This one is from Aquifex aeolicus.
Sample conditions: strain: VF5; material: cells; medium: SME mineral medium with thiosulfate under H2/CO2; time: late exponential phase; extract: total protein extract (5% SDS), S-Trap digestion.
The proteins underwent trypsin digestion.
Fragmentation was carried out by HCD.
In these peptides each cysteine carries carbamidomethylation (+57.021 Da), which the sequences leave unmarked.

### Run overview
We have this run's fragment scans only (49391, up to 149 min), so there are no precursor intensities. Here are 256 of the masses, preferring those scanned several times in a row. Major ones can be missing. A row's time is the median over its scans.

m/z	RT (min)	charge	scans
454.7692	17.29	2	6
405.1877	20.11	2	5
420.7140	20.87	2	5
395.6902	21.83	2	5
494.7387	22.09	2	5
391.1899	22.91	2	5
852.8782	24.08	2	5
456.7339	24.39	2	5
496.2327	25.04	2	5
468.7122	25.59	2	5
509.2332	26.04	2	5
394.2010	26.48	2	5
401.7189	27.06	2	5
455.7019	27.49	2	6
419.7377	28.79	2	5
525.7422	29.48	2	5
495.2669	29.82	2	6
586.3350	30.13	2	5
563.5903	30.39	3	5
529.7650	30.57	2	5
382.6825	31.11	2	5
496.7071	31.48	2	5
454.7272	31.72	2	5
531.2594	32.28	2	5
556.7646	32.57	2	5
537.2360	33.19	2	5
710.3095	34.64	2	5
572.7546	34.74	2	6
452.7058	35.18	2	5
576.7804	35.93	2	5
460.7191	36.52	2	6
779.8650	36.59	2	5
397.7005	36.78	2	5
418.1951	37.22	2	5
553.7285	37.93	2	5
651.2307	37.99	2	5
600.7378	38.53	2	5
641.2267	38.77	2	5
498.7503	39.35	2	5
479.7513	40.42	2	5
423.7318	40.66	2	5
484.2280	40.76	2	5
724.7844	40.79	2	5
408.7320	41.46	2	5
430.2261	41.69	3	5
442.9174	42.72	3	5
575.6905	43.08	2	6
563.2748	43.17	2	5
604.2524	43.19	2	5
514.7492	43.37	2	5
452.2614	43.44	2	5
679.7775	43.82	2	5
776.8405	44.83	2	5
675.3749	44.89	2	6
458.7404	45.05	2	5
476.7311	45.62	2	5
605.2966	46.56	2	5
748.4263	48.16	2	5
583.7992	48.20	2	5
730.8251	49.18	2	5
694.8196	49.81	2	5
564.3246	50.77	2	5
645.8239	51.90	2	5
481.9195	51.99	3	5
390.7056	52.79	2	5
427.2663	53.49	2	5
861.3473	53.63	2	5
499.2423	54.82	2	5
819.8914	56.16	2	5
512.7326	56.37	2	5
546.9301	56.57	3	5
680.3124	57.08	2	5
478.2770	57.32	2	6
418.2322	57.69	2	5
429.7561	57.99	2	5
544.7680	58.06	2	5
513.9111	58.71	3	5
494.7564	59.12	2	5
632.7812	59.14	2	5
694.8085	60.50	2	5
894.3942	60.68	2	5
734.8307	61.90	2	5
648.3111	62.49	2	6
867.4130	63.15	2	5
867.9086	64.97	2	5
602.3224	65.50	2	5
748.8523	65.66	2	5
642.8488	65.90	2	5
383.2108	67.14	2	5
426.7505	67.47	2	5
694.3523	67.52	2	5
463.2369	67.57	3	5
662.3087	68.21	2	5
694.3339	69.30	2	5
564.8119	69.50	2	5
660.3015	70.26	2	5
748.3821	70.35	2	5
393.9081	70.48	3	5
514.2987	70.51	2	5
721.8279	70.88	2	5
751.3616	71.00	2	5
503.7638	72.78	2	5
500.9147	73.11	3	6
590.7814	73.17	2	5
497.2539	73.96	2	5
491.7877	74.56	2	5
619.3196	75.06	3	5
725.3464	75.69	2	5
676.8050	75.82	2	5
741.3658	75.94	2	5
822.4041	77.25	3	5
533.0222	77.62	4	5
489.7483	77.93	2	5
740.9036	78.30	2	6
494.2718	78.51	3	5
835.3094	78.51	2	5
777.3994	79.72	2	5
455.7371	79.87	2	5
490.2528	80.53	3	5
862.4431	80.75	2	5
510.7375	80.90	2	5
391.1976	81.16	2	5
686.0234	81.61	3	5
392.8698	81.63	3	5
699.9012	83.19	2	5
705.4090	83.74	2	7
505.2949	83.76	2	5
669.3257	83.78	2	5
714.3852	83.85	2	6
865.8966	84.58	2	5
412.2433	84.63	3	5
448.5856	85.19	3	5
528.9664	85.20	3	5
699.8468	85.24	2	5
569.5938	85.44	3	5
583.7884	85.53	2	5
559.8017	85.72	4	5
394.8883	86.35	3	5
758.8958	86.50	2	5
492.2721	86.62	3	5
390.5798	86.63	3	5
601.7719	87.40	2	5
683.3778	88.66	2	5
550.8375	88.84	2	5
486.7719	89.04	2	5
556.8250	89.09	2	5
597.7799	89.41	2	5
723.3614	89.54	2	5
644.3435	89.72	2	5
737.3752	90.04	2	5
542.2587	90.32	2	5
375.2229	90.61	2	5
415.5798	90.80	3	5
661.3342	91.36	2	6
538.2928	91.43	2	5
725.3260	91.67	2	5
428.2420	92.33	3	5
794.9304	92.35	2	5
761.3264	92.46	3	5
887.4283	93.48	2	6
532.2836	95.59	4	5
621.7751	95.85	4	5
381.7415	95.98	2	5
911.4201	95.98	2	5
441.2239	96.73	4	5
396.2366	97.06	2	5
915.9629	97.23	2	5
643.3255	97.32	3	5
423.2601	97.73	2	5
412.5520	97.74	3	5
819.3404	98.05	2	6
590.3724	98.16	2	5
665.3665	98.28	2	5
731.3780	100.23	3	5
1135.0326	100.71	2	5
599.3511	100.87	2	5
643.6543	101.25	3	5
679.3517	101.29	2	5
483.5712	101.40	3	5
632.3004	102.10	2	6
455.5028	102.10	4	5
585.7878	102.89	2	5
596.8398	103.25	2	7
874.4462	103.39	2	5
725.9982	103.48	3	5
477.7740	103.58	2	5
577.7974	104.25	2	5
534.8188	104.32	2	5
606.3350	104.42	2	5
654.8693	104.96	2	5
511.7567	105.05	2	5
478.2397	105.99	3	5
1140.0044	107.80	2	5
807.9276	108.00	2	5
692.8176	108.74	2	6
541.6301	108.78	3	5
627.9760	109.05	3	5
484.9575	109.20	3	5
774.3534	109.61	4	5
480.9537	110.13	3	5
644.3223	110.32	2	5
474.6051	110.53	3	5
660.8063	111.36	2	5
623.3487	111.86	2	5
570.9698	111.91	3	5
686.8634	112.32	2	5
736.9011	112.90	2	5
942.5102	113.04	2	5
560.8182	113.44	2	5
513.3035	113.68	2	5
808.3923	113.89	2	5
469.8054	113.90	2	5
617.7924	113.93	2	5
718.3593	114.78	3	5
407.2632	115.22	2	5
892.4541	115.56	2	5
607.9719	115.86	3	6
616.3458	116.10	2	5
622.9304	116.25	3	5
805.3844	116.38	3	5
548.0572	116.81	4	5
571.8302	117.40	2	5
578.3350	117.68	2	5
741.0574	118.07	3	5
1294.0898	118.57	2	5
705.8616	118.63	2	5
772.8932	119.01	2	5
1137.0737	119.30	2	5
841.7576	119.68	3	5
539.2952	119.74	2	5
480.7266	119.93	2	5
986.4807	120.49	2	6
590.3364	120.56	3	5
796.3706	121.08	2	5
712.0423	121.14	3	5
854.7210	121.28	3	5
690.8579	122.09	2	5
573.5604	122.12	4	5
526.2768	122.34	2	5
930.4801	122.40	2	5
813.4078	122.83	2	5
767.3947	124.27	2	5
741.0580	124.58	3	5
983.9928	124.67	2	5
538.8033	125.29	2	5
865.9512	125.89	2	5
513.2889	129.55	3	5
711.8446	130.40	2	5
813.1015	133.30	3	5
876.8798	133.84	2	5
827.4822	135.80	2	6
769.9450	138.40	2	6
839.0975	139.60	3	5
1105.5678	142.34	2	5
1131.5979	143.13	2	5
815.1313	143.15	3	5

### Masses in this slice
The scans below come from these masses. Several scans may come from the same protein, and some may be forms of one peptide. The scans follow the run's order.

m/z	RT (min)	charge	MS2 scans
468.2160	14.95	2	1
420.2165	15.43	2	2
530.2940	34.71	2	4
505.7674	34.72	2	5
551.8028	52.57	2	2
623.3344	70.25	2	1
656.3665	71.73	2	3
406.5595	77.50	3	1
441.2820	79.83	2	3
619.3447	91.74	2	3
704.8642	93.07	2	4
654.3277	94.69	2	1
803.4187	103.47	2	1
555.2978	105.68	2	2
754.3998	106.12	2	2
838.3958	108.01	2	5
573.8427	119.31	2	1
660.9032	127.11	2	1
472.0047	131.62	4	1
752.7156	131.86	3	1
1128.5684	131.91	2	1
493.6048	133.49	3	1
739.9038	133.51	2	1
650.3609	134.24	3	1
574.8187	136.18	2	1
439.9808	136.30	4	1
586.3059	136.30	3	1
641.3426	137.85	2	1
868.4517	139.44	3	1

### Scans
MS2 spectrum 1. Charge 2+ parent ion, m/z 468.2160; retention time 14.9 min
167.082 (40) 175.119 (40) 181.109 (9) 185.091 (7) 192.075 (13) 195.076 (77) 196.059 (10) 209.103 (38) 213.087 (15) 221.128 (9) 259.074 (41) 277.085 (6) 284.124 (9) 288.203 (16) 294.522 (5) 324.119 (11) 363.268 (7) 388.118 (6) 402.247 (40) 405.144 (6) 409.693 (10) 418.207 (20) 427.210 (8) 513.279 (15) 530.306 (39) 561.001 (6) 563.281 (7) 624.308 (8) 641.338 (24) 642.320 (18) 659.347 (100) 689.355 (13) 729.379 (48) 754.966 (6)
Rank 1: EM(ox)EQNLR - very high, 99%
Source protein: Keratin, type I cytoskeletal 9 (KRT9, P35527, Homo sapiens) (or a close relative), a common contaminant
Matched peaks: y(1)+ at 175.119; b(2)-CH4SO+ at 213.087; b(2)-H2O+ at 259.074; b(2)+ at 277.085; y(2)+ at 288.203; b(3)-H2O+ at 388.118; y(3)+ at 402.247; internal M(ox)EQ at 405.144; y(4)-NH3+ at 513.279; y(4)+ at 530.306; y(5)-H2O+ at 641.338; y(5)-NH3+ at 642.320; y(5)+ at 659.347

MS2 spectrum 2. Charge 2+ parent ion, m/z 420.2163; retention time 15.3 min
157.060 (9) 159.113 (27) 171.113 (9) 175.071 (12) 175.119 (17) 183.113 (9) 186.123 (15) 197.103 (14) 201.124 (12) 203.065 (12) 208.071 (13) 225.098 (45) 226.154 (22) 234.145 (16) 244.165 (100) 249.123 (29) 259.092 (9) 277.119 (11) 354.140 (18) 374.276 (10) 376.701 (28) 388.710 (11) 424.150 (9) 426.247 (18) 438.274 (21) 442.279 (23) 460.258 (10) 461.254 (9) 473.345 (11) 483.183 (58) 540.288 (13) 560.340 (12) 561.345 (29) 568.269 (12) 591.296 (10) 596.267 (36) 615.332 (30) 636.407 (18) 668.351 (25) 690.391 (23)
Rank 1: SHEEIPK - high, 95%
Source protein: Type 2 topoisomerase subunit A (gyrA, O67108)
Matched peaks: a(2)+ at 197.103; b(2)+ at 225.098; y(2)-H2O+ at 226.154; y(2)+ at 244.165; internal EE at 259.092; b(3)+ at 354.140; y(6)++ at 376.701; b(4)+ at 483.183; a(5)+ at 568.269; b(5)+ at 596.267; y(5)+ at 615.332

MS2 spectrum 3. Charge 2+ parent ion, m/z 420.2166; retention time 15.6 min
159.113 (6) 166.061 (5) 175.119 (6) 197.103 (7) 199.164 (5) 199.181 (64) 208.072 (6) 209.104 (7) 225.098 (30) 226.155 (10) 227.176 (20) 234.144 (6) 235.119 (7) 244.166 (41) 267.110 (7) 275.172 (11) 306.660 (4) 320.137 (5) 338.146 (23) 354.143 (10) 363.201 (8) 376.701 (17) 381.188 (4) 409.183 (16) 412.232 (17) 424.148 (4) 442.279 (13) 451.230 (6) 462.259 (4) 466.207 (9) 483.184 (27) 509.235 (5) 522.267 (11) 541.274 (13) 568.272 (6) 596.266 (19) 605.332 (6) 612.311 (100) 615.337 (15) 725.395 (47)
Same precursor as scan 2 and at about the same time. The peaks in common include that scan's b(2)+, b(3)+, b(4)+, b(5)+, y(2)+, y(5)+ and y(6)++.
Rank 1: SHEEIPK - very high, 98%
Source protein: Type 2 topoisomerase subunit A (gyrA, O67108)
Matched peaks: a(2)+ at 197.103; b(2)+ at 225.098; y(2)-H2O+ at 226.155; y(2)+ at 244.166; b(3)+ at 354.143; y(6)++ at 376.701; b(4)+ at 483.184; internal HEEI at 509.235; a(5)+ at 568.272; b(5)+ at 596.266; y(5)+ at 615.337

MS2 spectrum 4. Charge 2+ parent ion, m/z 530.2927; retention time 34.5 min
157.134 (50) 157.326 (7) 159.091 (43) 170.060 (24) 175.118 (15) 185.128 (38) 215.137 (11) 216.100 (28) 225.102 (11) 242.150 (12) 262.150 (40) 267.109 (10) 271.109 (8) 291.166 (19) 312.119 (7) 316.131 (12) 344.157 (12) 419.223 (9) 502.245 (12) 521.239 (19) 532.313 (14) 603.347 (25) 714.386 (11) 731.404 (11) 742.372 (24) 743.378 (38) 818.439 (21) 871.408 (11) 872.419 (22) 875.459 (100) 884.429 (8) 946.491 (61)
Rank 1: IAGSQALQGSK - very high, 99%
Source protein: Type 2 topoisomerase subunit A (gyrA, O67108)
Matched peaks: a(2)+ at 157.134; b(2)+ at 185.128; b(3)+ at 242.150; y(3)+ at 291.166; internal AGSQ at 344.157; y(4)+ at 419.223; y(5)+ at 532.313; y(6)+ at 603.347; y(7)-NH3+ at 714.386; y(7)+ at 731.404; y(8)+ at 818.439; y(9)+ at 875.459; y(10)+ at 946.491

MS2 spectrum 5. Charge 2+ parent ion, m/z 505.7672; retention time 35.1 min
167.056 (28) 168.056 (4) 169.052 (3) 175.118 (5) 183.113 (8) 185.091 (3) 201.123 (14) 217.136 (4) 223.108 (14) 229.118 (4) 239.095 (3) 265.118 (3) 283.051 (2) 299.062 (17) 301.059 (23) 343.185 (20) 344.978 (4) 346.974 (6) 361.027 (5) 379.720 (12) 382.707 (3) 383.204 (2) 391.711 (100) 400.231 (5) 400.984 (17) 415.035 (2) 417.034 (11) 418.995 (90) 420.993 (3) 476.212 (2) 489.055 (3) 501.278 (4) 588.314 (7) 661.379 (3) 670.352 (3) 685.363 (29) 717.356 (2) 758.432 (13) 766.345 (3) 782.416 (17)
Rank 1: EVPPSTPGAR - very high, 99%
Source protein: Type 2 topoisomerase subunit A (gyrA, O67108)
Matched peaks: y(1)+ at 175.118; internal PS at 185.091; a(2)+ at 201.123; b(2)+ at 229.118; y(7)++ at 343.185; y(8)-H2O++ at 382.707; y(4)-NH3+ at 383.204; y(8)++ at 391.711; y(4)+ at 400.231; y(5)+ at 501.278; y(6)+ at 588.314; y(7)+ at 685.363; y(8)+ at 782.416

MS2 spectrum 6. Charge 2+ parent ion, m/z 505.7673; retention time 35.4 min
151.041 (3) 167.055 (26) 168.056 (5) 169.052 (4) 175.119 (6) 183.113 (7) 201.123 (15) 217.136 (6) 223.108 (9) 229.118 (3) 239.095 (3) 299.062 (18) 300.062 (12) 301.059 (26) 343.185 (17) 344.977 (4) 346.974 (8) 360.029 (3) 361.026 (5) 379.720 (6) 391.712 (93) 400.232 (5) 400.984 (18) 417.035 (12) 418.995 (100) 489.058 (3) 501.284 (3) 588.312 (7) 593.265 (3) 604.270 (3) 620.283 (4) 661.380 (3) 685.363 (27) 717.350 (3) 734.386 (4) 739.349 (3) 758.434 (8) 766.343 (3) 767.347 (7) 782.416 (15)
Same precursor as scan 5 and at about the same time. Recurring here: scan 5's y(1)+, y(4)+, y(5)+, y(6)+, y(7)+, y(7)++, y(8)+ and y(8)++.
Rank 1: EVPPSTPGAR - very high, 99%
Source protein: Type 2 topoisomerase subunit A (gyrA, O67108)
Matched peaks: y(1)+ at 175.119; a(2)+ at 201.123; b(2)+ at 229.118; y(7)++ at 343.185; y(8)++ at 391.712; y(4)+ at 400.232; y(5)+ at 501.284; y(6)+ at 588.312; y(7)+ at 685.363; y(8)+ at 782.416

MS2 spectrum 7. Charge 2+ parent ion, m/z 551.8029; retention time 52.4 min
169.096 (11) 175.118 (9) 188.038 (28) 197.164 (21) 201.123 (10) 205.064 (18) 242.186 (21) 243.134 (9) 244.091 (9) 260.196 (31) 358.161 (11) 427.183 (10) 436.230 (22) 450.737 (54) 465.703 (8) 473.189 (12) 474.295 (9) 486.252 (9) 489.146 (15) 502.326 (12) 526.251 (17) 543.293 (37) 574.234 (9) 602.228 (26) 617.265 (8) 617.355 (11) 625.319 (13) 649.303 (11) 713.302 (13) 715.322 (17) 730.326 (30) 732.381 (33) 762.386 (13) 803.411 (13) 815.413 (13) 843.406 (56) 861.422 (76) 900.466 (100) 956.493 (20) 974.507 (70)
Rank 1: KLEDDEIIK - very high, 99%
Source protein: Type 2 topoisomerase subunit A (gyrA, O67108)
Matched peaks: b(2)+ at 242.186; internal LE at 243.134; y(2)+ at 260.196; internal LED at 358.161; internal LEDD at 473.189; b(4)+ at 486.252; internal EDDE at 489.146; y(4)+ at 502.326; prec-NH3++ at 543.293; y(5)+ at 617.355; b(6)-NH3+ at 713.302; b(6)+ at 730.326; y(6)+ at 732.381; a(7)+ at 815.413; b(7)+ at 843.406; y(7)+ at 861.422; b(8)+ at 956.493; y(8)+ at 974.507

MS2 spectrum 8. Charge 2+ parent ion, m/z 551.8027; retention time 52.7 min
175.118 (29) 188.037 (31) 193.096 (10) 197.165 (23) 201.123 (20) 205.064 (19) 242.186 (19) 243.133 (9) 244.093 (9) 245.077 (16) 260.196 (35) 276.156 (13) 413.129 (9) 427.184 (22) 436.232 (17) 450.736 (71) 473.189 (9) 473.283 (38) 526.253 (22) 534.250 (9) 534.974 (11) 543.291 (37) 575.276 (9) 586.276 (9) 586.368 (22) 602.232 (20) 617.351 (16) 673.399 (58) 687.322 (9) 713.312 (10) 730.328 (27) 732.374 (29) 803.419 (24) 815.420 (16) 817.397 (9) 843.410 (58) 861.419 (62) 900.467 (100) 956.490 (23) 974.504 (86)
Same precursor as scan 7 and at about the same time. Shared peaks include scan 7's b(6)+, b(7)+, b(8)+, y(2)+, y(5)+, y(6)+, y(7)+ and y(8)+.
Rank 1: KLEDDEIIK - very high, 99%
Source protein: Type 2 topoisomerase subunit A (gyrA, O67108)
Matched peaks: b(2)+ at 242.186; y(2)+ at 260.196; internal LEDD at 473.189; prec-NH3++ at 543.291; y(5)+ at 617.351; b(6)+ at 730.328; y(6)+ at 732.374; b(7)+ at 843.410; y(7)+ at 861.419; b(8)+ at 956.490; y(8)+ at 974.504

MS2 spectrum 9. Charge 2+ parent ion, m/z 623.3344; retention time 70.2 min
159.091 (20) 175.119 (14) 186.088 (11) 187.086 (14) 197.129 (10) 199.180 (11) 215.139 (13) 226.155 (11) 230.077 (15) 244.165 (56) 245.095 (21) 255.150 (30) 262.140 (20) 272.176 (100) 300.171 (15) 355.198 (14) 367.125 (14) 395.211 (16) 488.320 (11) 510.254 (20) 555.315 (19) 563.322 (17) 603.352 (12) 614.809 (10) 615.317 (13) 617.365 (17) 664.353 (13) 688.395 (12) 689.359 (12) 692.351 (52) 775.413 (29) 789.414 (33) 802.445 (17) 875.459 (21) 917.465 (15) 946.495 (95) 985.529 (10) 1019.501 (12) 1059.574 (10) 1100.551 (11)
Compared with scan 4, this peptide measures about 186.08 Da heavier. The peaks in common include that scan's y(6)+, y(9)+ and y(10)+.
Rank 1: WIAGSQALQGSK - moderate, 70%
Source protein: Type 2 topoisomerase subunit A (gyrA, O67108), if the peptide is right
Matched peaks: immonium W at 159.091; a(2)+ at 272.176; b(2)+ at 300.171; y(6)+ at 603.352; y(9)+ at 875.459; y(10)+ at 946.495; y(11)+ at 1059.574

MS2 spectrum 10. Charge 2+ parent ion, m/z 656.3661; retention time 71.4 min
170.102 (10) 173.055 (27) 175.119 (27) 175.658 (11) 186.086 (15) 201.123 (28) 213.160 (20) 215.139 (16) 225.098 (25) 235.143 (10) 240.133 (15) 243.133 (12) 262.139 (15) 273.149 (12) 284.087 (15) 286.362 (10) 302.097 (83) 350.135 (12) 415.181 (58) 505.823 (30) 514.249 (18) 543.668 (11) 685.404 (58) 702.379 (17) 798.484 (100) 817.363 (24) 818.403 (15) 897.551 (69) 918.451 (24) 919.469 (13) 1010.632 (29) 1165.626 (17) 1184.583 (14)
Rank 1: DGELVLARPVDK - very high, 99%
Source protein: Uncharacterized protein aq_1845 (aq_1845, O67699)
Matched peaks: b(2)+ at 173.055; internal LV at 213.160; internal EL-CO at 215.139; internal EL at 243.133; y(2)+ at 262.139; b(3)-H2O+ at 284.087; b(3)+ at 302.097; b(4)+ at 415.181; y(9)++ at 505.823; b(5)+ at 514.249; y(6)+ at 685.404; y(7)+ at 798.484; y(8)+ at 897.551; y(9)+ at 1010.632; b(11)+ at 1165.626

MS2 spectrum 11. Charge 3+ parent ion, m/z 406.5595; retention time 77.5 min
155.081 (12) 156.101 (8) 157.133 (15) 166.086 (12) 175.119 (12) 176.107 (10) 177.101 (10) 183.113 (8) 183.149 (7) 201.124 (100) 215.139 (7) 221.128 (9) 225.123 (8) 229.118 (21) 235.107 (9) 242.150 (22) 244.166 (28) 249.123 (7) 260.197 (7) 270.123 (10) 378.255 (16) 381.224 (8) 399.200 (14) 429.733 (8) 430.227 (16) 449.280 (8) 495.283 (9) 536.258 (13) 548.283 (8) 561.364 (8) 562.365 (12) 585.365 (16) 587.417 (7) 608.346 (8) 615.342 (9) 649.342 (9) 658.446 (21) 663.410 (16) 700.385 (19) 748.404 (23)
Rank 1: DILQVLHHDK - very high, 99%
Source protein: Uncharacterized protein aq_1845 (aq_1845, O67699)
Matched peaks: a(2)+ at 201.124; b(2)+ at 229.118; y(3)+ at 399.200; y(7)-H2O++ at 429.733; y(7)-NH3++ at 430.227; y(8)++ at 495.283; y(4)+ at 536.258; y(5)+ at 649.342; y(6)+ at 748.404

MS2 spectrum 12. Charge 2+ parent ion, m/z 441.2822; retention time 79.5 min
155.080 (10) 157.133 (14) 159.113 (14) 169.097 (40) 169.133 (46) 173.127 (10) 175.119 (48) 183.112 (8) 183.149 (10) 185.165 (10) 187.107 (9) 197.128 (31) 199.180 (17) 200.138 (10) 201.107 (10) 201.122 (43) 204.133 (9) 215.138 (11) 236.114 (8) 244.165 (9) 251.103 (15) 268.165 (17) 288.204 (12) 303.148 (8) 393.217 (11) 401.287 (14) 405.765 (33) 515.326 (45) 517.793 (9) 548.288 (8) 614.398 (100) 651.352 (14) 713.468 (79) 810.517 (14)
Rank 1: APVVNILR - very high, 99%
Source protein: Type 2 topoisomerase subunit A (gyrA, O67108)
Matched peaks: b(2)+ at 169.097; internal PV-CO at 169.133; y(1)+ at 175.119; internal PV at 197.128; b(3)+ at 268.165; y(2)+ at 288.204; y(3)+ at 401.287; y(7)++ at 405.765; y(4)+ at 515.326; y(5)+ at 614.398; y(6)+ at 713.468; y(7)+ at 810.517

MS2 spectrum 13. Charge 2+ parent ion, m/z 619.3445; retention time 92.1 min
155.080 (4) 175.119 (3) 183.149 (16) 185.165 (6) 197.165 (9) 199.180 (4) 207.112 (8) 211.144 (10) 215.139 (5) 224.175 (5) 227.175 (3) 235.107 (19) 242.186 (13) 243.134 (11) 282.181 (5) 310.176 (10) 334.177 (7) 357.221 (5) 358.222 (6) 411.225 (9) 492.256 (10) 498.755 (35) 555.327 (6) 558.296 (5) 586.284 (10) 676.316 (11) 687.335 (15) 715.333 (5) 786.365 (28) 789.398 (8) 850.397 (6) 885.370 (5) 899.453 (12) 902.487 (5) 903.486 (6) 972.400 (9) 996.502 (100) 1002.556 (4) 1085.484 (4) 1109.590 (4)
Rank 1: KIPLAEFEYK - very high, 99%
Source protein: Type 2 topoisomerase subunit A (gyrA, O67108)
Matched peaks: internal IP-CO at 183.149; internal IP at 211.144; b(2)-H2O+ at 224.175; b(2)+ at 242.186; internal PLA at 282.181; y(2)+ at 310.176; internal PLAE at 411.225; y(8)++ at 498.755; y(4)+ at 586.284; internal PLAEFE at 687.335; y(5)+ at 715.333; y(6)+ at 786.365; y(7)+ at 899.453; y(8)+ at 996.502; y(9)+ at 1109.590
Looks chimeric with: YAVIIGEDEVK, 2+, precursor 618.33. Ions: b(2)+ at 235.107; b(3)+ at 334.177; y(6)+ at 676.316; y(7)+ at 789.398; y(8)+ at 902.487

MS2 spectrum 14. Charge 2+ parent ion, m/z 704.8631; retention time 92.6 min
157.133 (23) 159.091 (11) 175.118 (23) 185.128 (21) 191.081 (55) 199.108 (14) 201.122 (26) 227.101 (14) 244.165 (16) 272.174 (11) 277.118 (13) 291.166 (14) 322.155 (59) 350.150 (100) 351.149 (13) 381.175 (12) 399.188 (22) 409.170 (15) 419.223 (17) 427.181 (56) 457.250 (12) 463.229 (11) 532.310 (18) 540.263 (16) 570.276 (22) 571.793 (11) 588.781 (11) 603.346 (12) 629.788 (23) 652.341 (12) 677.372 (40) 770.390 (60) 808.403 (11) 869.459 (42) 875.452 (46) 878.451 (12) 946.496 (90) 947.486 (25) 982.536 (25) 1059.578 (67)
Against scan 4, this peptide measures about 349.14 Da heavier. Shared peaks include scan 4's y(3)+, y(4)+, y(5)+, y(6)+, y(9)+ and y(10)+.
Rank 1: YWIAGSQALQGSK - very high, 99%
Source protein: Type 2 topoisomerase subunit A (gyrA, O67108)
Matched peaks: internal IA-CO at 157.133; immonium W at 159.091; internal IA at 185.128; y(3)+ at 291.166; a(2)+ at 322.155; b(2)+ at 350.150; y(4)+ at 419.223; b(3)+ at 463.229; y(5)+ at 532.310; y(6)+ at 603.346; y(9)+ at 875.452; y(10)+ at 946.496; y(11)+ at 1059.578

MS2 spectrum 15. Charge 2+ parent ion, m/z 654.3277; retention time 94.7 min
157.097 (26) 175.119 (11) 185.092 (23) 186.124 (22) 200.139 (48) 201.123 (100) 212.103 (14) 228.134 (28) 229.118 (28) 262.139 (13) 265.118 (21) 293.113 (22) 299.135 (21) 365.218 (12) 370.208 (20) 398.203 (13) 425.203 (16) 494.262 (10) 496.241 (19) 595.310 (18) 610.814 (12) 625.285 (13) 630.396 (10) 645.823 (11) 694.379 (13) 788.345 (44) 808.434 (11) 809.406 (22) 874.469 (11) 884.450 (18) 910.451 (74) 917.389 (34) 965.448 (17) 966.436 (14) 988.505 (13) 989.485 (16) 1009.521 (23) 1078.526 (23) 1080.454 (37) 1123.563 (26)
Rank 1: SPNVTDVTEFAK - very high, 99%
Source protein: Putative dihydroorotate dehydrogenase A (fumarate) (pyrD, O66461)
Matched peaks: a(2)+ at 157.097; b(2)+ at 185.092; y(2)-H2O+ at 200.139; y(2)-NH3+ at 201.123; internal PN at 212.103; b(3)+ at 299.135; y(3)+ at 365.218; a(4)+ at 370.208; b(4)+ at 398.203; y(4)+ at 494.262; y(5)+ at 595.310; y(11)++ at 610.814; y(6)+ at 694.379; y(7)+ at 809.406; y(8)+ at 910.451; y(9)+ at 1009.521; y(10)+ at 1123.563

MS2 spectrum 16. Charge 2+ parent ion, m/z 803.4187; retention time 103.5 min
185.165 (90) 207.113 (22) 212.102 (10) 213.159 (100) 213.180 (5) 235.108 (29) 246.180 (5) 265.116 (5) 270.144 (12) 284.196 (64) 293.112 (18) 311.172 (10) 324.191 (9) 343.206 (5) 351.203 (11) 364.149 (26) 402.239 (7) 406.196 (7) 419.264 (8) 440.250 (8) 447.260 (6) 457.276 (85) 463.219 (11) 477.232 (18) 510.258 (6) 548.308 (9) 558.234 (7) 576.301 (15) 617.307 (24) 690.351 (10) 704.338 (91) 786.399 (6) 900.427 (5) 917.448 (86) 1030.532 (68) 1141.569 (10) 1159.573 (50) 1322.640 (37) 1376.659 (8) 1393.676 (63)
Rank 1: IVAYELNVSCPNVK - very high, 99%
Source protein: Putative dihydroorotate dehydrogenase A (fumarate) (pyrD, O66461)
Matched peaks: a(2)+ at 185.165; internal AY-CO at 207.113; internal PN at 212.102; b(2)+ at 213.159; internal AY at 235.108; y(2)+ at 246.180; internal YE-CO at 265.116; b(3)+ at 284.196; internal YE at 293.112; internal PNV at 311.172; internal AYE at 364.149; internal YEL at 406.196; a(4)+ at 419.264; y(4)-NH3+ at 440.250; b(4)+ at 447.260; y(4)+ at 457.276; internal VAYE at 463.219; internal AYEL at 477.232; a(5)+ at 548.308; b(5)+ at 576.301; y(5)+ at 617.307; y(6)+ at 704.338; b(7)-NH3+ at 786.399; y(8)-NH3+ at 900.427; y(8)+ at 917.448; y(9)+ at 1030.532; y(10)-H2O+ at 1141.569; y(10)+ at 1159.573; y(11)+ at 1322.640; y(12)-NH3+ at 1376.659; y(12)+ at 1393.676

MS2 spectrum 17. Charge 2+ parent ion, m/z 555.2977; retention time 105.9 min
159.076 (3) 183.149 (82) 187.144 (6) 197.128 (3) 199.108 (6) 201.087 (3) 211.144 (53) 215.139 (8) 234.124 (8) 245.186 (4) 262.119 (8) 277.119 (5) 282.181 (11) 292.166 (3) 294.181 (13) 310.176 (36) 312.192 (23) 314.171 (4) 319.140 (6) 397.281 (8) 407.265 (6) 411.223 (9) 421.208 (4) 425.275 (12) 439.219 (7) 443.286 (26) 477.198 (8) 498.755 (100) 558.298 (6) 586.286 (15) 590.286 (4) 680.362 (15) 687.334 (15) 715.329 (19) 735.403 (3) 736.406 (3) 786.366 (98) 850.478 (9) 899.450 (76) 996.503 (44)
Compared with scan 13, this peptide measures about 128.09 Da lighter. Shared peaks include that scan's y(2)+, y(4)+, y(5)+, y(6)+, y(7)+, y(8)+ and y(8)++.
Rank 1: IPLAEFEYK - very high, 99%
Source protein: Type 2 topoisomerase subunit A (gyrA, O67108)
Matched peaks: a(2)+ at 183.149; internal AE at 201.087; b(2)+ at 211.144; internal EF at 277.119; internal PLA at 282.181; y(2)-H2O+ at 292.166; y(2)+ at 310.176; internal LAE at 314.171; internal PLAE at 411.223; y(3)-H2O+ at 421.208; y(3)+ at 439.219; internal AEFE at 477.198; y(8)++ at 498.755; y(4)+ at 586.286; internal PLAEFE at 687.334; y(5)+ at 715.329; y(6)+ at 786.366; y(7)+ at 899.450; y(8)+ at 996.503

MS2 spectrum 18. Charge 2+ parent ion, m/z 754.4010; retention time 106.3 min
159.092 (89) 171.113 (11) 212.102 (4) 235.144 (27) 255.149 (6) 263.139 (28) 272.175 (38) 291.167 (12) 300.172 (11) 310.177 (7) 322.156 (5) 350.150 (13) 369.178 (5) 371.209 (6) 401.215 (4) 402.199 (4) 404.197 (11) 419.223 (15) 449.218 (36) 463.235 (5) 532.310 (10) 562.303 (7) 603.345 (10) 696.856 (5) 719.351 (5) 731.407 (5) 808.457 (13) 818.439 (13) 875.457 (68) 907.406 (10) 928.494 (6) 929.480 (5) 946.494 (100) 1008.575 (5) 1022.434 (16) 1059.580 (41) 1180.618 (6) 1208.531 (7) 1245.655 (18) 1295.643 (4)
Relative to scan 14, this peptide measures about 99.08 Da heavier. Recurring here: that scan's y(3)+, y(4)+, y(5)+, y(6)+, y(9)+, y(10)+ and y(11)+. Moved by the same mass: that scan's b(2)+ to 449.218 (b(3)+ here), b(3)+ to 562.303 (b(4)+ here).
Rank 1: VYWIAGSQALQGSK - very high, 99%
Source protein: Type 2 topoisomerase subunit A (gyrA, O67108)
Matched peaks: immonium W at 159.092; a(2)+ at 235.144; b(2)+ at 263.139; internal WI-CO at 272.175; y(3)+ at 291.167; internal WI at 300.172; internal YW-CO at 322.156; internal YW at 350.150; internal WIA at 371.209; y(4)-H2O+ at 401.215; y(4)-NH3+ at 402.199; y(4)+ at 419.223; b(3)+ at 449.218; internal YWI at 463.235; y(5)+ at 532.310; b(4)+ at 562.303; y(6)+ at 603.345; y(7)+ at 731.407; y(8)+ at 818.439; y(9)+ at 875.457; y(10)-H2O+ at 928.494; y(10)+ at 946.494; y(11)+ at 1059.580; y(12)+ at 1245.655
Looks chimeric with: AVESVDGMTADWAR, 2+, precursor 754.35. Ions: b(2)+ at 171.113; y(6)+ at 719.351; y(8)+ at 907.406; y(9)+ at 1022.434; y(11)+ at 1208.531

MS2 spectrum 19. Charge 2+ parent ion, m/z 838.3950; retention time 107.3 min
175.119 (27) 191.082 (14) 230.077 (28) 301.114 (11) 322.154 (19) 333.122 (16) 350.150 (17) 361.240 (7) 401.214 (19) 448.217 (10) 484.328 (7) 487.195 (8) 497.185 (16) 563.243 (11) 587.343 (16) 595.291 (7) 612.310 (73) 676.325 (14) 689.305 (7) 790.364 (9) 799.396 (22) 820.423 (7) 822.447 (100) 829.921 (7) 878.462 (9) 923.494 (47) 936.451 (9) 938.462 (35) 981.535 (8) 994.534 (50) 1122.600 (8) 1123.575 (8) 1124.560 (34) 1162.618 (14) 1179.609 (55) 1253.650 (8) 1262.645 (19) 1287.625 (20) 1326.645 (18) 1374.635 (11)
Rank 1: unknown

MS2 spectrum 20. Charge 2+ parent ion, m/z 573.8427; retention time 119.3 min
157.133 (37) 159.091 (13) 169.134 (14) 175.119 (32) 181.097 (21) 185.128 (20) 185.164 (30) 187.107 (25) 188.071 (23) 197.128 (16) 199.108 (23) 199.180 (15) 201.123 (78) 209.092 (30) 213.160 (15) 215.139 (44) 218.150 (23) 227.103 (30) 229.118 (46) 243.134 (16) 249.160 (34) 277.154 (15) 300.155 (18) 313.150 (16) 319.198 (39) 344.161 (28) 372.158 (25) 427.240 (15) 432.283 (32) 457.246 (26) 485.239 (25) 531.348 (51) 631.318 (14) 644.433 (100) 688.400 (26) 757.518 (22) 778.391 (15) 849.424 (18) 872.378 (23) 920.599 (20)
Rank 1: EPYLLVITAK - very high, 99%
Source protein: Type 2 topoisomerase subunit A (gyrA, O67108)
Matched peaks: internal LV-CO at 185.164; internal IT-H2O at 197.128; a(2)+ at 199.108; y(2)-NH3+ at 201.123; b(2)-H2O+ at 209.092; internal LV at 213.160; internal IT at 215.139; y(2)+ at 218.150; b(2)+ at 227.103; internal YL-CO at 249.160; internal YL at 277.154; y(3)+ at 319.198; b(3)-H2O+ at 372.158; y(4)+ at 432.283; b(4)-H2O+ at 485.239; y(5)+ at 531.348; y(6)+ at 644.433; y(7)+ at 757.518

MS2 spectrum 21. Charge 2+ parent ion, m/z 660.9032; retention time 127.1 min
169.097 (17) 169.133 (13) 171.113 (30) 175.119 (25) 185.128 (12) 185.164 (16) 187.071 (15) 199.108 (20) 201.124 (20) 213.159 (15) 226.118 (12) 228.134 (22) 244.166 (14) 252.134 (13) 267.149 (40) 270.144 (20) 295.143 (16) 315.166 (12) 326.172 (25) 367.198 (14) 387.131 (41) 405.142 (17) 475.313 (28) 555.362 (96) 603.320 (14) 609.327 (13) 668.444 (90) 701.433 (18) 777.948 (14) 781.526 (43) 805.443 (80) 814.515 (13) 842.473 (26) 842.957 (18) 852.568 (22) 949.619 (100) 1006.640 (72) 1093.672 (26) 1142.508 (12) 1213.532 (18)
Rank 1: GGLSGPAILPIAVR - very high, 99%
Source protein: Putative dihydroorotate dehydrogenase A (fumarate) (pyrD, O66461)
Matched peaks: internal PA at 169.097; internal GL at 171.113; y(1)+ at 175.119; internal AI at 185.128; internal LS at 201.124; internal GPA at 226.118; b(3)+ at 228.134; b(4)+ at 315.166; y(9)++ at 475.313; y(5)+ at 555.362; y(6)+ at 668.444; y(7)+ at 781.526; y(8)+ at 852.568; y(9)+ at 949.619; y(10)+ at 1006.640; y(11)+ at 1093.672

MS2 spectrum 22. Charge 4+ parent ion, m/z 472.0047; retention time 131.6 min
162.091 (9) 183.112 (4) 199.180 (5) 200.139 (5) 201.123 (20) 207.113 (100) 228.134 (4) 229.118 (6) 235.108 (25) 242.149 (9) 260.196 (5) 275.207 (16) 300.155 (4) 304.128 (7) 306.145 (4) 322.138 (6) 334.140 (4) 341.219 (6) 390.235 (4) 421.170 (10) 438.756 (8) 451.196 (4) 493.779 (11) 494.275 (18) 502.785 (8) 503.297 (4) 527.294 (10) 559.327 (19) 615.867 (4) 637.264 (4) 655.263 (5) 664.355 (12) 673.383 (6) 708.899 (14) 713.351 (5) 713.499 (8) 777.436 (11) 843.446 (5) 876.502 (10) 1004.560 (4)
Rank 1: SFSFADILQVLHHDKK - very high, 99%
Source protein: Uncharacterized protein aq_1845 (aq_1845, O67699)
Matched peaks: internal QV-CO at 200.139; internal DI-CO at 201.123; a(2)+ at 207.113; internal QV at 228.134; internal DI at 229.118; b(2)+ at 235.108; internal LQ at 242.149; y(2)+ at 275.207; internal ADI at 300.155; b(3)-H2O+ at 304.128; internal SFA at 306.145; b(3)+ at 322.138; internal FAD at 334.140; internal LQV at 341.219; y(3)+ at 390.235; internal SFAD at 421.170; y(7)++ at 438.756; b(4)-H2O+ at 451.196; y(8)-H2O++ at 493.779; y(8)-NH3++ at 494.275; y(8)++ at 502.785; y(4)+ at 527.294; y(9)++ at 559.327; y(10)++ at 615.867; b(6)-H2O+ at 637.264; y(5)+ at 664.355; y(11)++ at 673.383; y(12)++ at 708.899; y(6)+ at 777.436; y(7)+ at 876.502; y(8)+ at 1004.560

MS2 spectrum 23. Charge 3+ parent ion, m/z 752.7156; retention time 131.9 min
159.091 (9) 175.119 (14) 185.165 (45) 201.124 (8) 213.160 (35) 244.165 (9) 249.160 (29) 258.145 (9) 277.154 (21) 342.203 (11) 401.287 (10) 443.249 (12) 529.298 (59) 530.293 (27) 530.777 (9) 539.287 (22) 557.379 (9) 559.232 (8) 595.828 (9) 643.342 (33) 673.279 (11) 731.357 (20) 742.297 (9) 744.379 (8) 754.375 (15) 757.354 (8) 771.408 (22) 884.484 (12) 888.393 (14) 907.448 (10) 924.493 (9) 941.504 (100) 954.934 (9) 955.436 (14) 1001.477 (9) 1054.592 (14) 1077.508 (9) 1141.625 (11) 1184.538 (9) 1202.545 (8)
Rank 1: IVETPCGMLNSIGLQNPGVEK - very high, 99%
Source protein: Putative dihydroorotate dehydrogenase A (fumarate) (pyrD, O66461)
Matched peaks: a(2)+ at 185.165; internal SI at 201.124; b(2)+ at 213.160; y(2)-H2O+ at 258.145; b(3)+ at 342.203; b(4)+ at 443.249; y(5)+ at 529.298; internal PCGML at 559.232; y(6)+ at 643.342; internal PCGMLN at 673.279; y(7)-NH3+ at 754.375; b(7)+ at 757.354; y(7)+ at 771.408; y(8)+ at 884.484; b(8)+ at 888.393; y(17)++ at 907.448; y(9)+ at 941.504; b(9)+ at 1001.477; y(10)+ at 1054.592; y(11)+ at 1141.625; b(11)-H2O+ at 1184.538; b(11)+ at 1202.545

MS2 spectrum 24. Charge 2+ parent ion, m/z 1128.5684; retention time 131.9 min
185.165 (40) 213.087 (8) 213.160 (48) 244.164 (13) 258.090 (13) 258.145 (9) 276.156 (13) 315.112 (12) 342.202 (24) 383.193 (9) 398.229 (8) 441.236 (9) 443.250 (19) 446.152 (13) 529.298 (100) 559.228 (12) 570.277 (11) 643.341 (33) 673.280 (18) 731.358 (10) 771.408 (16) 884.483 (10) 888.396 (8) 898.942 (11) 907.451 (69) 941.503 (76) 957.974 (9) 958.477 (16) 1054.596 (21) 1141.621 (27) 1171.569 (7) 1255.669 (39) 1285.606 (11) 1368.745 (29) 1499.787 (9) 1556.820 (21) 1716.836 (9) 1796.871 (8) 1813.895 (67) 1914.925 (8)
The same neutral mass as scan 23, in a different charge state and at about the same time. Shared peaks include scan 23's b(8)+, y(5)+, y(6)+, y(8)+, y(9)+, y(10)+, y(11)+ and y(17)++.
Rank 1: IVETPCGMLNSIGLQNPGVEK - very high, 99%
Source protein: Putative dihydroorotate dehydrogenase A (fumarate) (pyrD, O66461)
Matched peaks: a(2)+ at 185.165; b(2)+ at 213.160; internal PC at 258.090; y(2)-H2O+ at 258.145; y(2)+ at 276.156; internal PCG at 315.112; b(3)+ at 342.202; internal PGVE at 383.193; b(4)+ at 443.250; internal PCGM at 446.152; y(5)+ at 529.298; y(6)+ at 643.341; internal PCGMLN at 673.280; y(8)+ at 884.483; b(8)+ at 888.396; y(17)-NH3++ at 898.942; y(17)++ at 907.451; y(9)+ at 941.503; y(18)++ at 957.974; y(18)++ isotope at 958.477; y(10)+ at 1054.596; y(11)+ at 1141.621; y(12)+ at 1255.669; y(13)+ at 1368.745; y(14)+ at 1499.787; y(15)+ at 1556.820; y(16)+ at 1716.836; y(17)-NH3+ at 1796.871; y(17)+ at 1813.895; y(18)+ at 1914.925

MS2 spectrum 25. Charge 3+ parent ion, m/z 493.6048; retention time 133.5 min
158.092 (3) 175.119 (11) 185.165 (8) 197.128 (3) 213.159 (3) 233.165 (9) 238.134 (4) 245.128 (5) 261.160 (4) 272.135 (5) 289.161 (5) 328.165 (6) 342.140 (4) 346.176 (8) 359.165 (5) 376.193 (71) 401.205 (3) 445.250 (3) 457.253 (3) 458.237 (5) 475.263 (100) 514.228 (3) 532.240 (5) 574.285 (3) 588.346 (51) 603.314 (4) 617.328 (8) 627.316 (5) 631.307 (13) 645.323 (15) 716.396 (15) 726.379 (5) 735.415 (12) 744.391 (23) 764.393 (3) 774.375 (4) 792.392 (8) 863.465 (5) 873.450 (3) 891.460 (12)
Rank 1: VPFTEGLFLVSNR - very high, 99%
Source protein: Type 2 topoisomerase subunit A (gyrA, O67108)
Matched peaks: y(1)-NH3+ at 158.092; y(1)+ at 175.119; internal LV-CO at 185.165; b(2)+ at 197.128; internal LV at 213.159; internal LF-CO at 233.165; y(4)++ at 238.134; internal PF at 245.128; internal LF at 261.160; y(2)-NH3+ at 272.135; y(2)+ at 289.161; internal PFT-H2O at 328.165; internal PFT at 346.176; y(3)-NH3+ at 359.165; y(3)+ at 376.193; internal TEGL at 401.205; y(4)-H2O+ at 457.253; y(4)-NH3+ at 458.237; y(4)+ at 475.263; internal PFTEG at 532.240; b(5)+ at 574.285; y(5)+ at 588.346; a(6)+ at 603.314; b(6)+ at 631.307; internal PFTEGL at 645.323; a(7)+ at 716.396; b(7)-H2O+ at 726.379; y(6)+ at 735.415; b(7)+ at 744.391; a(8)+ at 863.465; b(8)-H2O+ at 873.450; b(8)+ at 891.460

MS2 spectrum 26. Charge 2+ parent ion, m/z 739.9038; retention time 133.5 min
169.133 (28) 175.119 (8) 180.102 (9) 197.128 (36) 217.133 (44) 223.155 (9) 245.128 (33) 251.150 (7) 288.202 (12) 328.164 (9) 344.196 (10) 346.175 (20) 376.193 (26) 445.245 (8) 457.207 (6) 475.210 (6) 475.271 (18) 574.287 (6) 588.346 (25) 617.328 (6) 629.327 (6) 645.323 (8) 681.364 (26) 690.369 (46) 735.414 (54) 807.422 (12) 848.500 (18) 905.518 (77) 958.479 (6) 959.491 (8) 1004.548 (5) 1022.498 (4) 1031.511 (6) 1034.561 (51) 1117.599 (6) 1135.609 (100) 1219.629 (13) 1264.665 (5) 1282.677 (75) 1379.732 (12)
Same neutral mass as scan 25, at another charge and at about the same time. The peaks in common include that scan's b(2)+, b(5)+, y(1)+, y(3)+, y(5)+ and y(6)+.
Rank 1: VPFTEGLFLVSNR - very high, 99%
Source protein: Type 2 topoisomerase subunit A (gyrA, O67108)
Matched peaks: a(2)+ at 169.133; y(1)+ at 175.119; b(2)+ at 197.128; internal PF-CO at 217.133; internal PF at 245.128; internal PFT-H2O at 328.164; b(3)+ at 344.196; internal PFT at 346.175; y(3)+ at 376.193; b(4)+ at 445.245; b(5)+ at 574.287; y(5)+ at 588.346; internal PFTEGL at 645.323; y(12)-H2O++ at 681.364; y(12)++ at 690.369; y(6)+ at 735.414; y(7)+ at 848.500; y(8)+ at 905.518; b(9)+ at 1004.548; y(9)+ at 1034.561; y(10)-H2O+ at 1117.599; y(10)+ at 1135.609; y(11)-H2O+ at 1264.665; y(11)+ at 1282.677; y(12)+ at 1379.732

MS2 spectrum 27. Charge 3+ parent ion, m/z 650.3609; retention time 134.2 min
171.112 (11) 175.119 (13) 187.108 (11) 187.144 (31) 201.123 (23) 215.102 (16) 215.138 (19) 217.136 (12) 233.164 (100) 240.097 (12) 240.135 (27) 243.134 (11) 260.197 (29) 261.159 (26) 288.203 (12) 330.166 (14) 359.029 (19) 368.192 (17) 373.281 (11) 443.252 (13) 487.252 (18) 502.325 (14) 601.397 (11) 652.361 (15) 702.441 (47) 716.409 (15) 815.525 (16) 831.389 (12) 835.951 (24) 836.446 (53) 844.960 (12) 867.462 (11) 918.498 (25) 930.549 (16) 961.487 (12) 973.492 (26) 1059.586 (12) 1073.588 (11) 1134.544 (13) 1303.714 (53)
Rank 1: LFQEKPFEDITVEILK - very high, 99%
Source protein: Segregation and condensation protein A (aq_423, O66739)
Matched peaks: y(3)++ at 187.144; internal TV at 201.123; internal IT at 215.138; a(2)+ at 233.164; internal EI at 243.134; y(2)+ at 260.197; b(2)+ at 261.159; internal DIT at 330.166; y(3)+ at 373.281; internal ITVE at 443.252; y(4)+ at 502.325; y(5)+ at 601.397; y(11)++ at 652.361; y(6)+ at 702.441; y(12)++ at 716.409; y(7)+ at 815.525; y(14)-H2O++ at 835.951; b(14)-H2O++ at 836.446; y(14)++ at 844.960; y(15)++ at 918.498; y(8)+ at 930.549; y(9)+ at 1059.586; b(9)+ at 1134.544; y(11)+ at 1303.714

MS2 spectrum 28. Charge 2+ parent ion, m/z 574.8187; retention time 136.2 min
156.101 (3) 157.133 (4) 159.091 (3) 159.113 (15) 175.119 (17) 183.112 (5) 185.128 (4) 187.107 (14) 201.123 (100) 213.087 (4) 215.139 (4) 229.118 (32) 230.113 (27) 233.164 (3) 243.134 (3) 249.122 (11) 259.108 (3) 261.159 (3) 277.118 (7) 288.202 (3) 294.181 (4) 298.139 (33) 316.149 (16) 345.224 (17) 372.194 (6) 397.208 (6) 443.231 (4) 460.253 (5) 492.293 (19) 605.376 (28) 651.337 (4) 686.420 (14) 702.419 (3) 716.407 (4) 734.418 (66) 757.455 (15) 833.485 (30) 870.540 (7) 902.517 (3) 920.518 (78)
Rank 1: DLSVELFGIR - very high, 99%
Source protein: Putative dihydroorotate dehydrogenase A (fumarate) (pyrD, O66461)
Matched peaks: internal SV-CO at 159.113; y(1)+ at 175.119; internal SV at 187.107; a(2)+ at 201.123; internal EL-CO at 215.139; b(2)+ at 229.118; internal LF-CO at 233.164; internal EL at 243.134; internal LF at 261.159; y(2)+ at 288.202; b(3)-H2O+ at 298.139; b(3)+ at 316.149; y(3)+ at 345.224; b(4)-H2O+ at 397.208; y(4)+ at 492.293; y(5)+ at 605.376; y(6)-H2O+ at 716.407; y(6)+ at 734.418; y(7)+ at 833.485; y(8)+ at 920.518
Looks chimeric with: EFLALLDAVR, 2+, precursor 573.83. Ions: b(2)+ at 277.118; y(4)+ at 460.253; y(6)+ at 686.420; y(7)+ at 757.455; y(8)+ at 870.540

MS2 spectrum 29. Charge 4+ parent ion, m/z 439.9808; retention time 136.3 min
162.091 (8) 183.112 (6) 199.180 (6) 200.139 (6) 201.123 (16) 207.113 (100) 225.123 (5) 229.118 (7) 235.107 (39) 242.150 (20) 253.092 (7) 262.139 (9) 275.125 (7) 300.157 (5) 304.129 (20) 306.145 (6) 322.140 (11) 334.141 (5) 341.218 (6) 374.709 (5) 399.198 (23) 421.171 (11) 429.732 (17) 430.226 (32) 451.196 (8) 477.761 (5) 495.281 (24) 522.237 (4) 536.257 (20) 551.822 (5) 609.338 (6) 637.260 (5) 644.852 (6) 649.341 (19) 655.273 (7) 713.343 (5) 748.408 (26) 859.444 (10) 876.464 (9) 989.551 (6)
Compared with scan 22, this peptide measures about 128.10 Da lighter. Recurring here: scan 22's b(2)+ and b(3)+. Shifted by that mass: scan 22's y(3)+ to 262.139 (y(2)+ here), y(4)+ to 399.198 (y(3)+ here), y(5)+ to 536.257 (y(4)+ here), y(6)+ to 649.341 (y(5)+ here), y(7)+ to 748.408 (y(6)+ here).
Rank 1: SFSFADILQVLHHDK - very high, 99%
Source protein: Uncharacterized protein aq_1845 (aq_1845, O67699)
Matched peaks: internal DI-CO at 201.123; a(2)+ at 207.113; internal DI at 229.118; b(2)+ at 235.107; internal LQ at 242.150; internal HD at 253.092; y(2)+ at 262.139; internal HH at 275.125; internal ADI at 300.157; b(3)-H2O+ at 304.129; internal SFA at 306.145; b(3)+ at 322.140; internal FAD at 334.141; internal LQV at 341.218; y(6)++ at 374.709; y(3)+ at 399.198; internal SFAD at 421.171; y(7)-H2O++ at 429.732; y(7)-NH3++ at 430.226; b(4)-H2O+ at 451.196; y(8)++ at 495.281; b(5)-H2O+ at 522.237; y(4)+ at 536.257; y(9)++ at 551.822; y(10)++ at 609.338; b(6)-H2O+ at 637.260; y(11)++ at 644.852; y(5)+ at 649.341; b(6)+ at 655.273; y(6)+ at 748.408; y(7)-NH3+ at 859.444; y(7)+ at 876.464; y(8)+ at 989.551

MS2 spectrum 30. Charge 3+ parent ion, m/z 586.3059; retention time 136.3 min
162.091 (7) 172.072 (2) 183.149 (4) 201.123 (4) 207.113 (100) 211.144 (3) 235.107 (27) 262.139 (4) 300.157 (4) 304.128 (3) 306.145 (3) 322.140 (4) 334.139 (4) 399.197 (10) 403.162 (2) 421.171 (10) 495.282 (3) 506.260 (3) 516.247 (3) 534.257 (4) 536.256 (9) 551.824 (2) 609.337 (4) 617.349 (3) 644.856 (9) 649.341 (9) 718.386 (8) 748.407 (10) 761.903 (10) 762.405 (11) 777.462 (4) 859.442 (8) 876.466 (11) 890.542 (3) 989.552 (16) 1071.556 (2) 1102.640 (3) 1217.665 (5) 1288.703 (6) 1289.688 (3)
Same neutral mass as scan 29, in a different charge state and at about the same time. The peaks in common include that scan's y(5)+, y(6)+, y(7)+, y(8)+, y(8)++, y(9)++, y(10)++ and y(11)++.
Rank 1: SFSFADILQVLHHDK - very high, 99%
Source protein: Uncharacterized protein aq_1845 (aq_1845, O67699)
Matched peaks: a(2)+ at 207.113; b(2)+ at 235.107; y(2)+ at 262.139; internal ADI at 300.157; b(3)-H2O+ at 304.128; internal SFA at 306.145; b(3)+ at 322.140; internal FAD at 334.139; y(3)+ at 399.197; internal SFAD at 421.171; y(8)++ at 495.282; y(4)+ at 536.256; y(9)++ at 551.824; y(10)++ at 609.337; y(11)++ at 644.856; y(5)+ at 649.341; y(12)++ at 718.386; y(6)+ at 748.407; y(13)++ at 761.903; y(13)++ isotope at 762.405; y(7)-NH3+ at 859.442; y(7)+ at 876.466; y(8)+ at 989.552; y(9)+ at 1102.640; y(10)+ at 1217.665; y(11)+ at 1288.703

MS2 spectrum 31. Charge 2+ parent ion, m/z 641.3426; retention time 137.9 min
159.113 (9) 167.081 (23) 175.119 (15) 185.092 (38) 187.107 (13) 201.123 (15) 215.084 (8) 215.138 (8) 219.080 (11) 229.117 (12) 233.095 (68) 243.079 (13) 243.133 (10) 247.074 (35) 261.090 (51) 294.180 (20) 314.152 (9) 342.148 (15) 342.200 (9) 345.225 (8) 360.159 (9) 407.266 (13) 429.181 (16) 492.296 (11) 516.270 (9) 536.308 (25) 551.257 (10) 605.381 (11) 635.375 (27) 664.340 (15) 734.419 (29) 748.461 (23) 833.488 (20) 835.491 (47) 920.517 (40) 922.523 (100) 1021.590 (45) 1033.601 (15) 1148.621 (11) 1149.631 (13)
Rank 1: MDLSVELFGIR selected as M+2 - very high, 99%
Source protein: Putative dihydroorotate dehydrogenase A (fumarate) (pyrD, O66461)
Matched peaks: y(1)+ at 175.119; a(2)+ at 219.080; b(2)+ at 247.074; b(3)-H2O+ at 342.148; internal VEL at 342.200; y(3)+ at 345.225; b(3)+ at 360.159; b(4)-H2O+ at 429.181; y(4)+ at 492.296; y(5)+ at 605.381; y(6)+ at 734.419; y(7)+ at 833.488; y(8)+ at 920.517; y(9)+ at 1033.601; y(10)+ at 1148.621; y(10)+ isotope at 1149.631

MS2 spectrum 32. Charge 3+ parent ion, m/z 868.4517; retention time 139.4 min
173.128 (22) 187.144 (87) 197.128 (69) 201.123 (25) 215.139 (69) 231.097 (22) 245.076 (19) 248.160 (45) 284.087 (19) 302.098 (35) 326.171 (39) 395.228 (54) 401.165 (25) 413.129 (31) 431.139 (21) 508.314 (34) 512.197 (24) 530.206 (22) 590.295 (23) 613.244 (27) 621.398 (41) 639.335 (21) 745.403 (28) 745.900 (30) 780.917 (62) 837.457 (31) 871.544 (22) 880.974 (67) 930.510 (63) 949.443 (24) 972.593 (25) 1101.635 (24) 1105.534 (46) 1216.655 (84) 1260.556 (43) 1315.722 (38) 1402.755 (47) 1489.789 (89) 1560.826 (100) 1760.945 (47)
Rank 1: LTEGDEVVSIASSVDETHILLFTK - very high, 99%
Source protein: Type 2 topoisomerase subunit A (gyrA, O67108)
Matched peaks: internal SI-CO at 173.128; a(2)+ at 187.144; b(2)-H2O+ at 197.128; internal SI at 201.123; b(2)+ at 215.139; internal TE at 231.097; internal DE at 245.076; y(2)+ at 248.160; internal EGD-H2O at 284.087; internal EGD at 302.098; b(3)-H2O+ at 326.171; y(3)+ at 395.228; internal GDEV at 401.165; internal EGDE at 431.139; y(4)+ at 508.314; y(5)+ at 621.398; y(13)++ at 745.403; y(13)++ isotope at 745.900; y(14)++ at 780.917; y(15)++ at 837.457; y(7)+ at 871.544; y(16)++ at 880.974; y(17)++ at 930.510; y(8)+ at 972.593; y(9)+ at 1101.635; y(10)+ at 1216.655; y(11)+ at 1315.722; y(12)+ at 1402.755; y(13)+ at 1489.789; y(14)+ at 1560.826; y(16)+ at 1760.945

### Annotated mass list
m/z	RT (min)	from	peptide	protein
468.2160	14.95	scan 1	EM(ox)EQNLR	KRT9 of Homo sapiens (or a close relative), a contaminant
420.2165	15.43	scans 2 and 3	SHEEIPK	gyrA
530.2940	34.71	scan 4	IAGSQALQGSK	gyrA
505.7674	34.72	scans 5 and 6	EVPPSTPGAR	gyrA
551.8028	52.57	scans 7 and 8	KLEDDEIIK	gyrA
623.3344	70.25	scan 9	WIAGSQALQGSK (uncertain)	gyrA, if the peptide is right
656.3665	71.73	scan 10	DGELVLARPVDK	aq_1845
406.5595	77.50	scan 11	DILQVLHHDK	aq_1845
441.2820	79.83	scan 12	APVVNILR	gyrA
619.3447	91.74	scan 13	KIPLAEFEYK	gyrA
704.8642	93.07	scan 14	YWIAGSQALQGSK	gyrA
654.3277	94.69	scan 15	SPNVTDVTEFAK	pyrD
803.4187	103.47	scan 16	IVAYELNVSCPNVK	pyrD
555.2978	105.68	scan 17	IPLAEFEYK	gyrA
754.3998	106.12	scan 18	VYWIAGSQALQGSK	gyrA
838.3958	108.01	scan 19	not assigned	-
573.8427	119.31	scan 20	EPYLLVITAK	gyrA
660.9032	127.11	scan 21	GGLSGPAILPIAVR	pyrD
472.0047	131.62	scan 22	SFSFADILQVLHHDKK	aq_1845
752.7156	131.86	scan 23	IVETPCGMLNSIGLQNPGVEK	pyrD
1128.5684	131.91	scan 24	IVETPCGMLNSIGLQNPGVEK	pyrD
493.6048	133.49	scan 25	VPFTEGLFLVSNR	gyrA
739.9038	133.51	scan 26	VPFTEGLFLVSNR	gyrA
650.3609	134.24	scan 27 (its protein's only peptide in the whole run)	LFQEKPFEDITVEILK	Segregation and condensation protein A (O66739) (rests on one peptide)
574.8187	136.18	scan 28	DLSVELFGIR	pyrD
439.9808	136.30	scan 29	SFSFADILQVLHHDK	aq_1845
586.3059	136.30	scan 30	SFSFADILQVLHHDK	aq_1845
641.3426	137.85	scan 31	MDLSVELFGIR selected as M+2	pyrD
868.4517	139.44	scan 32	LTEGDEVVSIASSVDETHILLFTK	gyrA

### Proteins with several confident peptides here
- Scans 2, 3, 4, 5, 6, 7, 8, 12, 13, 14, 17, 18, 20, 25, 26 and 32: 12 peptides of Type 2 topoisomerase subunit A (gyrA, O67108). These scans cover residues 517-537, 540-553, 587-596, 605-628, 639-648, 670-679, 686-692 and 754-762 of its 769 residues. Scan 9 may belong here too.
- Scans 10, 11, 22, 29 and 30: 4 peptides of Uncharacterized protein aq_1845 (aq_1845, O67699). These scans cover residues 9-24 and 43-54 of its 230 residues.
- Scans 15, 16, 21, 23, 24, 28 and 31: 6 peptides of Putative dihydroorotate dehydrogenase A (fumarate) (pyrD, O66461). These scans cover residues 1-11, 59-79, 120-133, 166-177 and 212-225 of its 306 residues.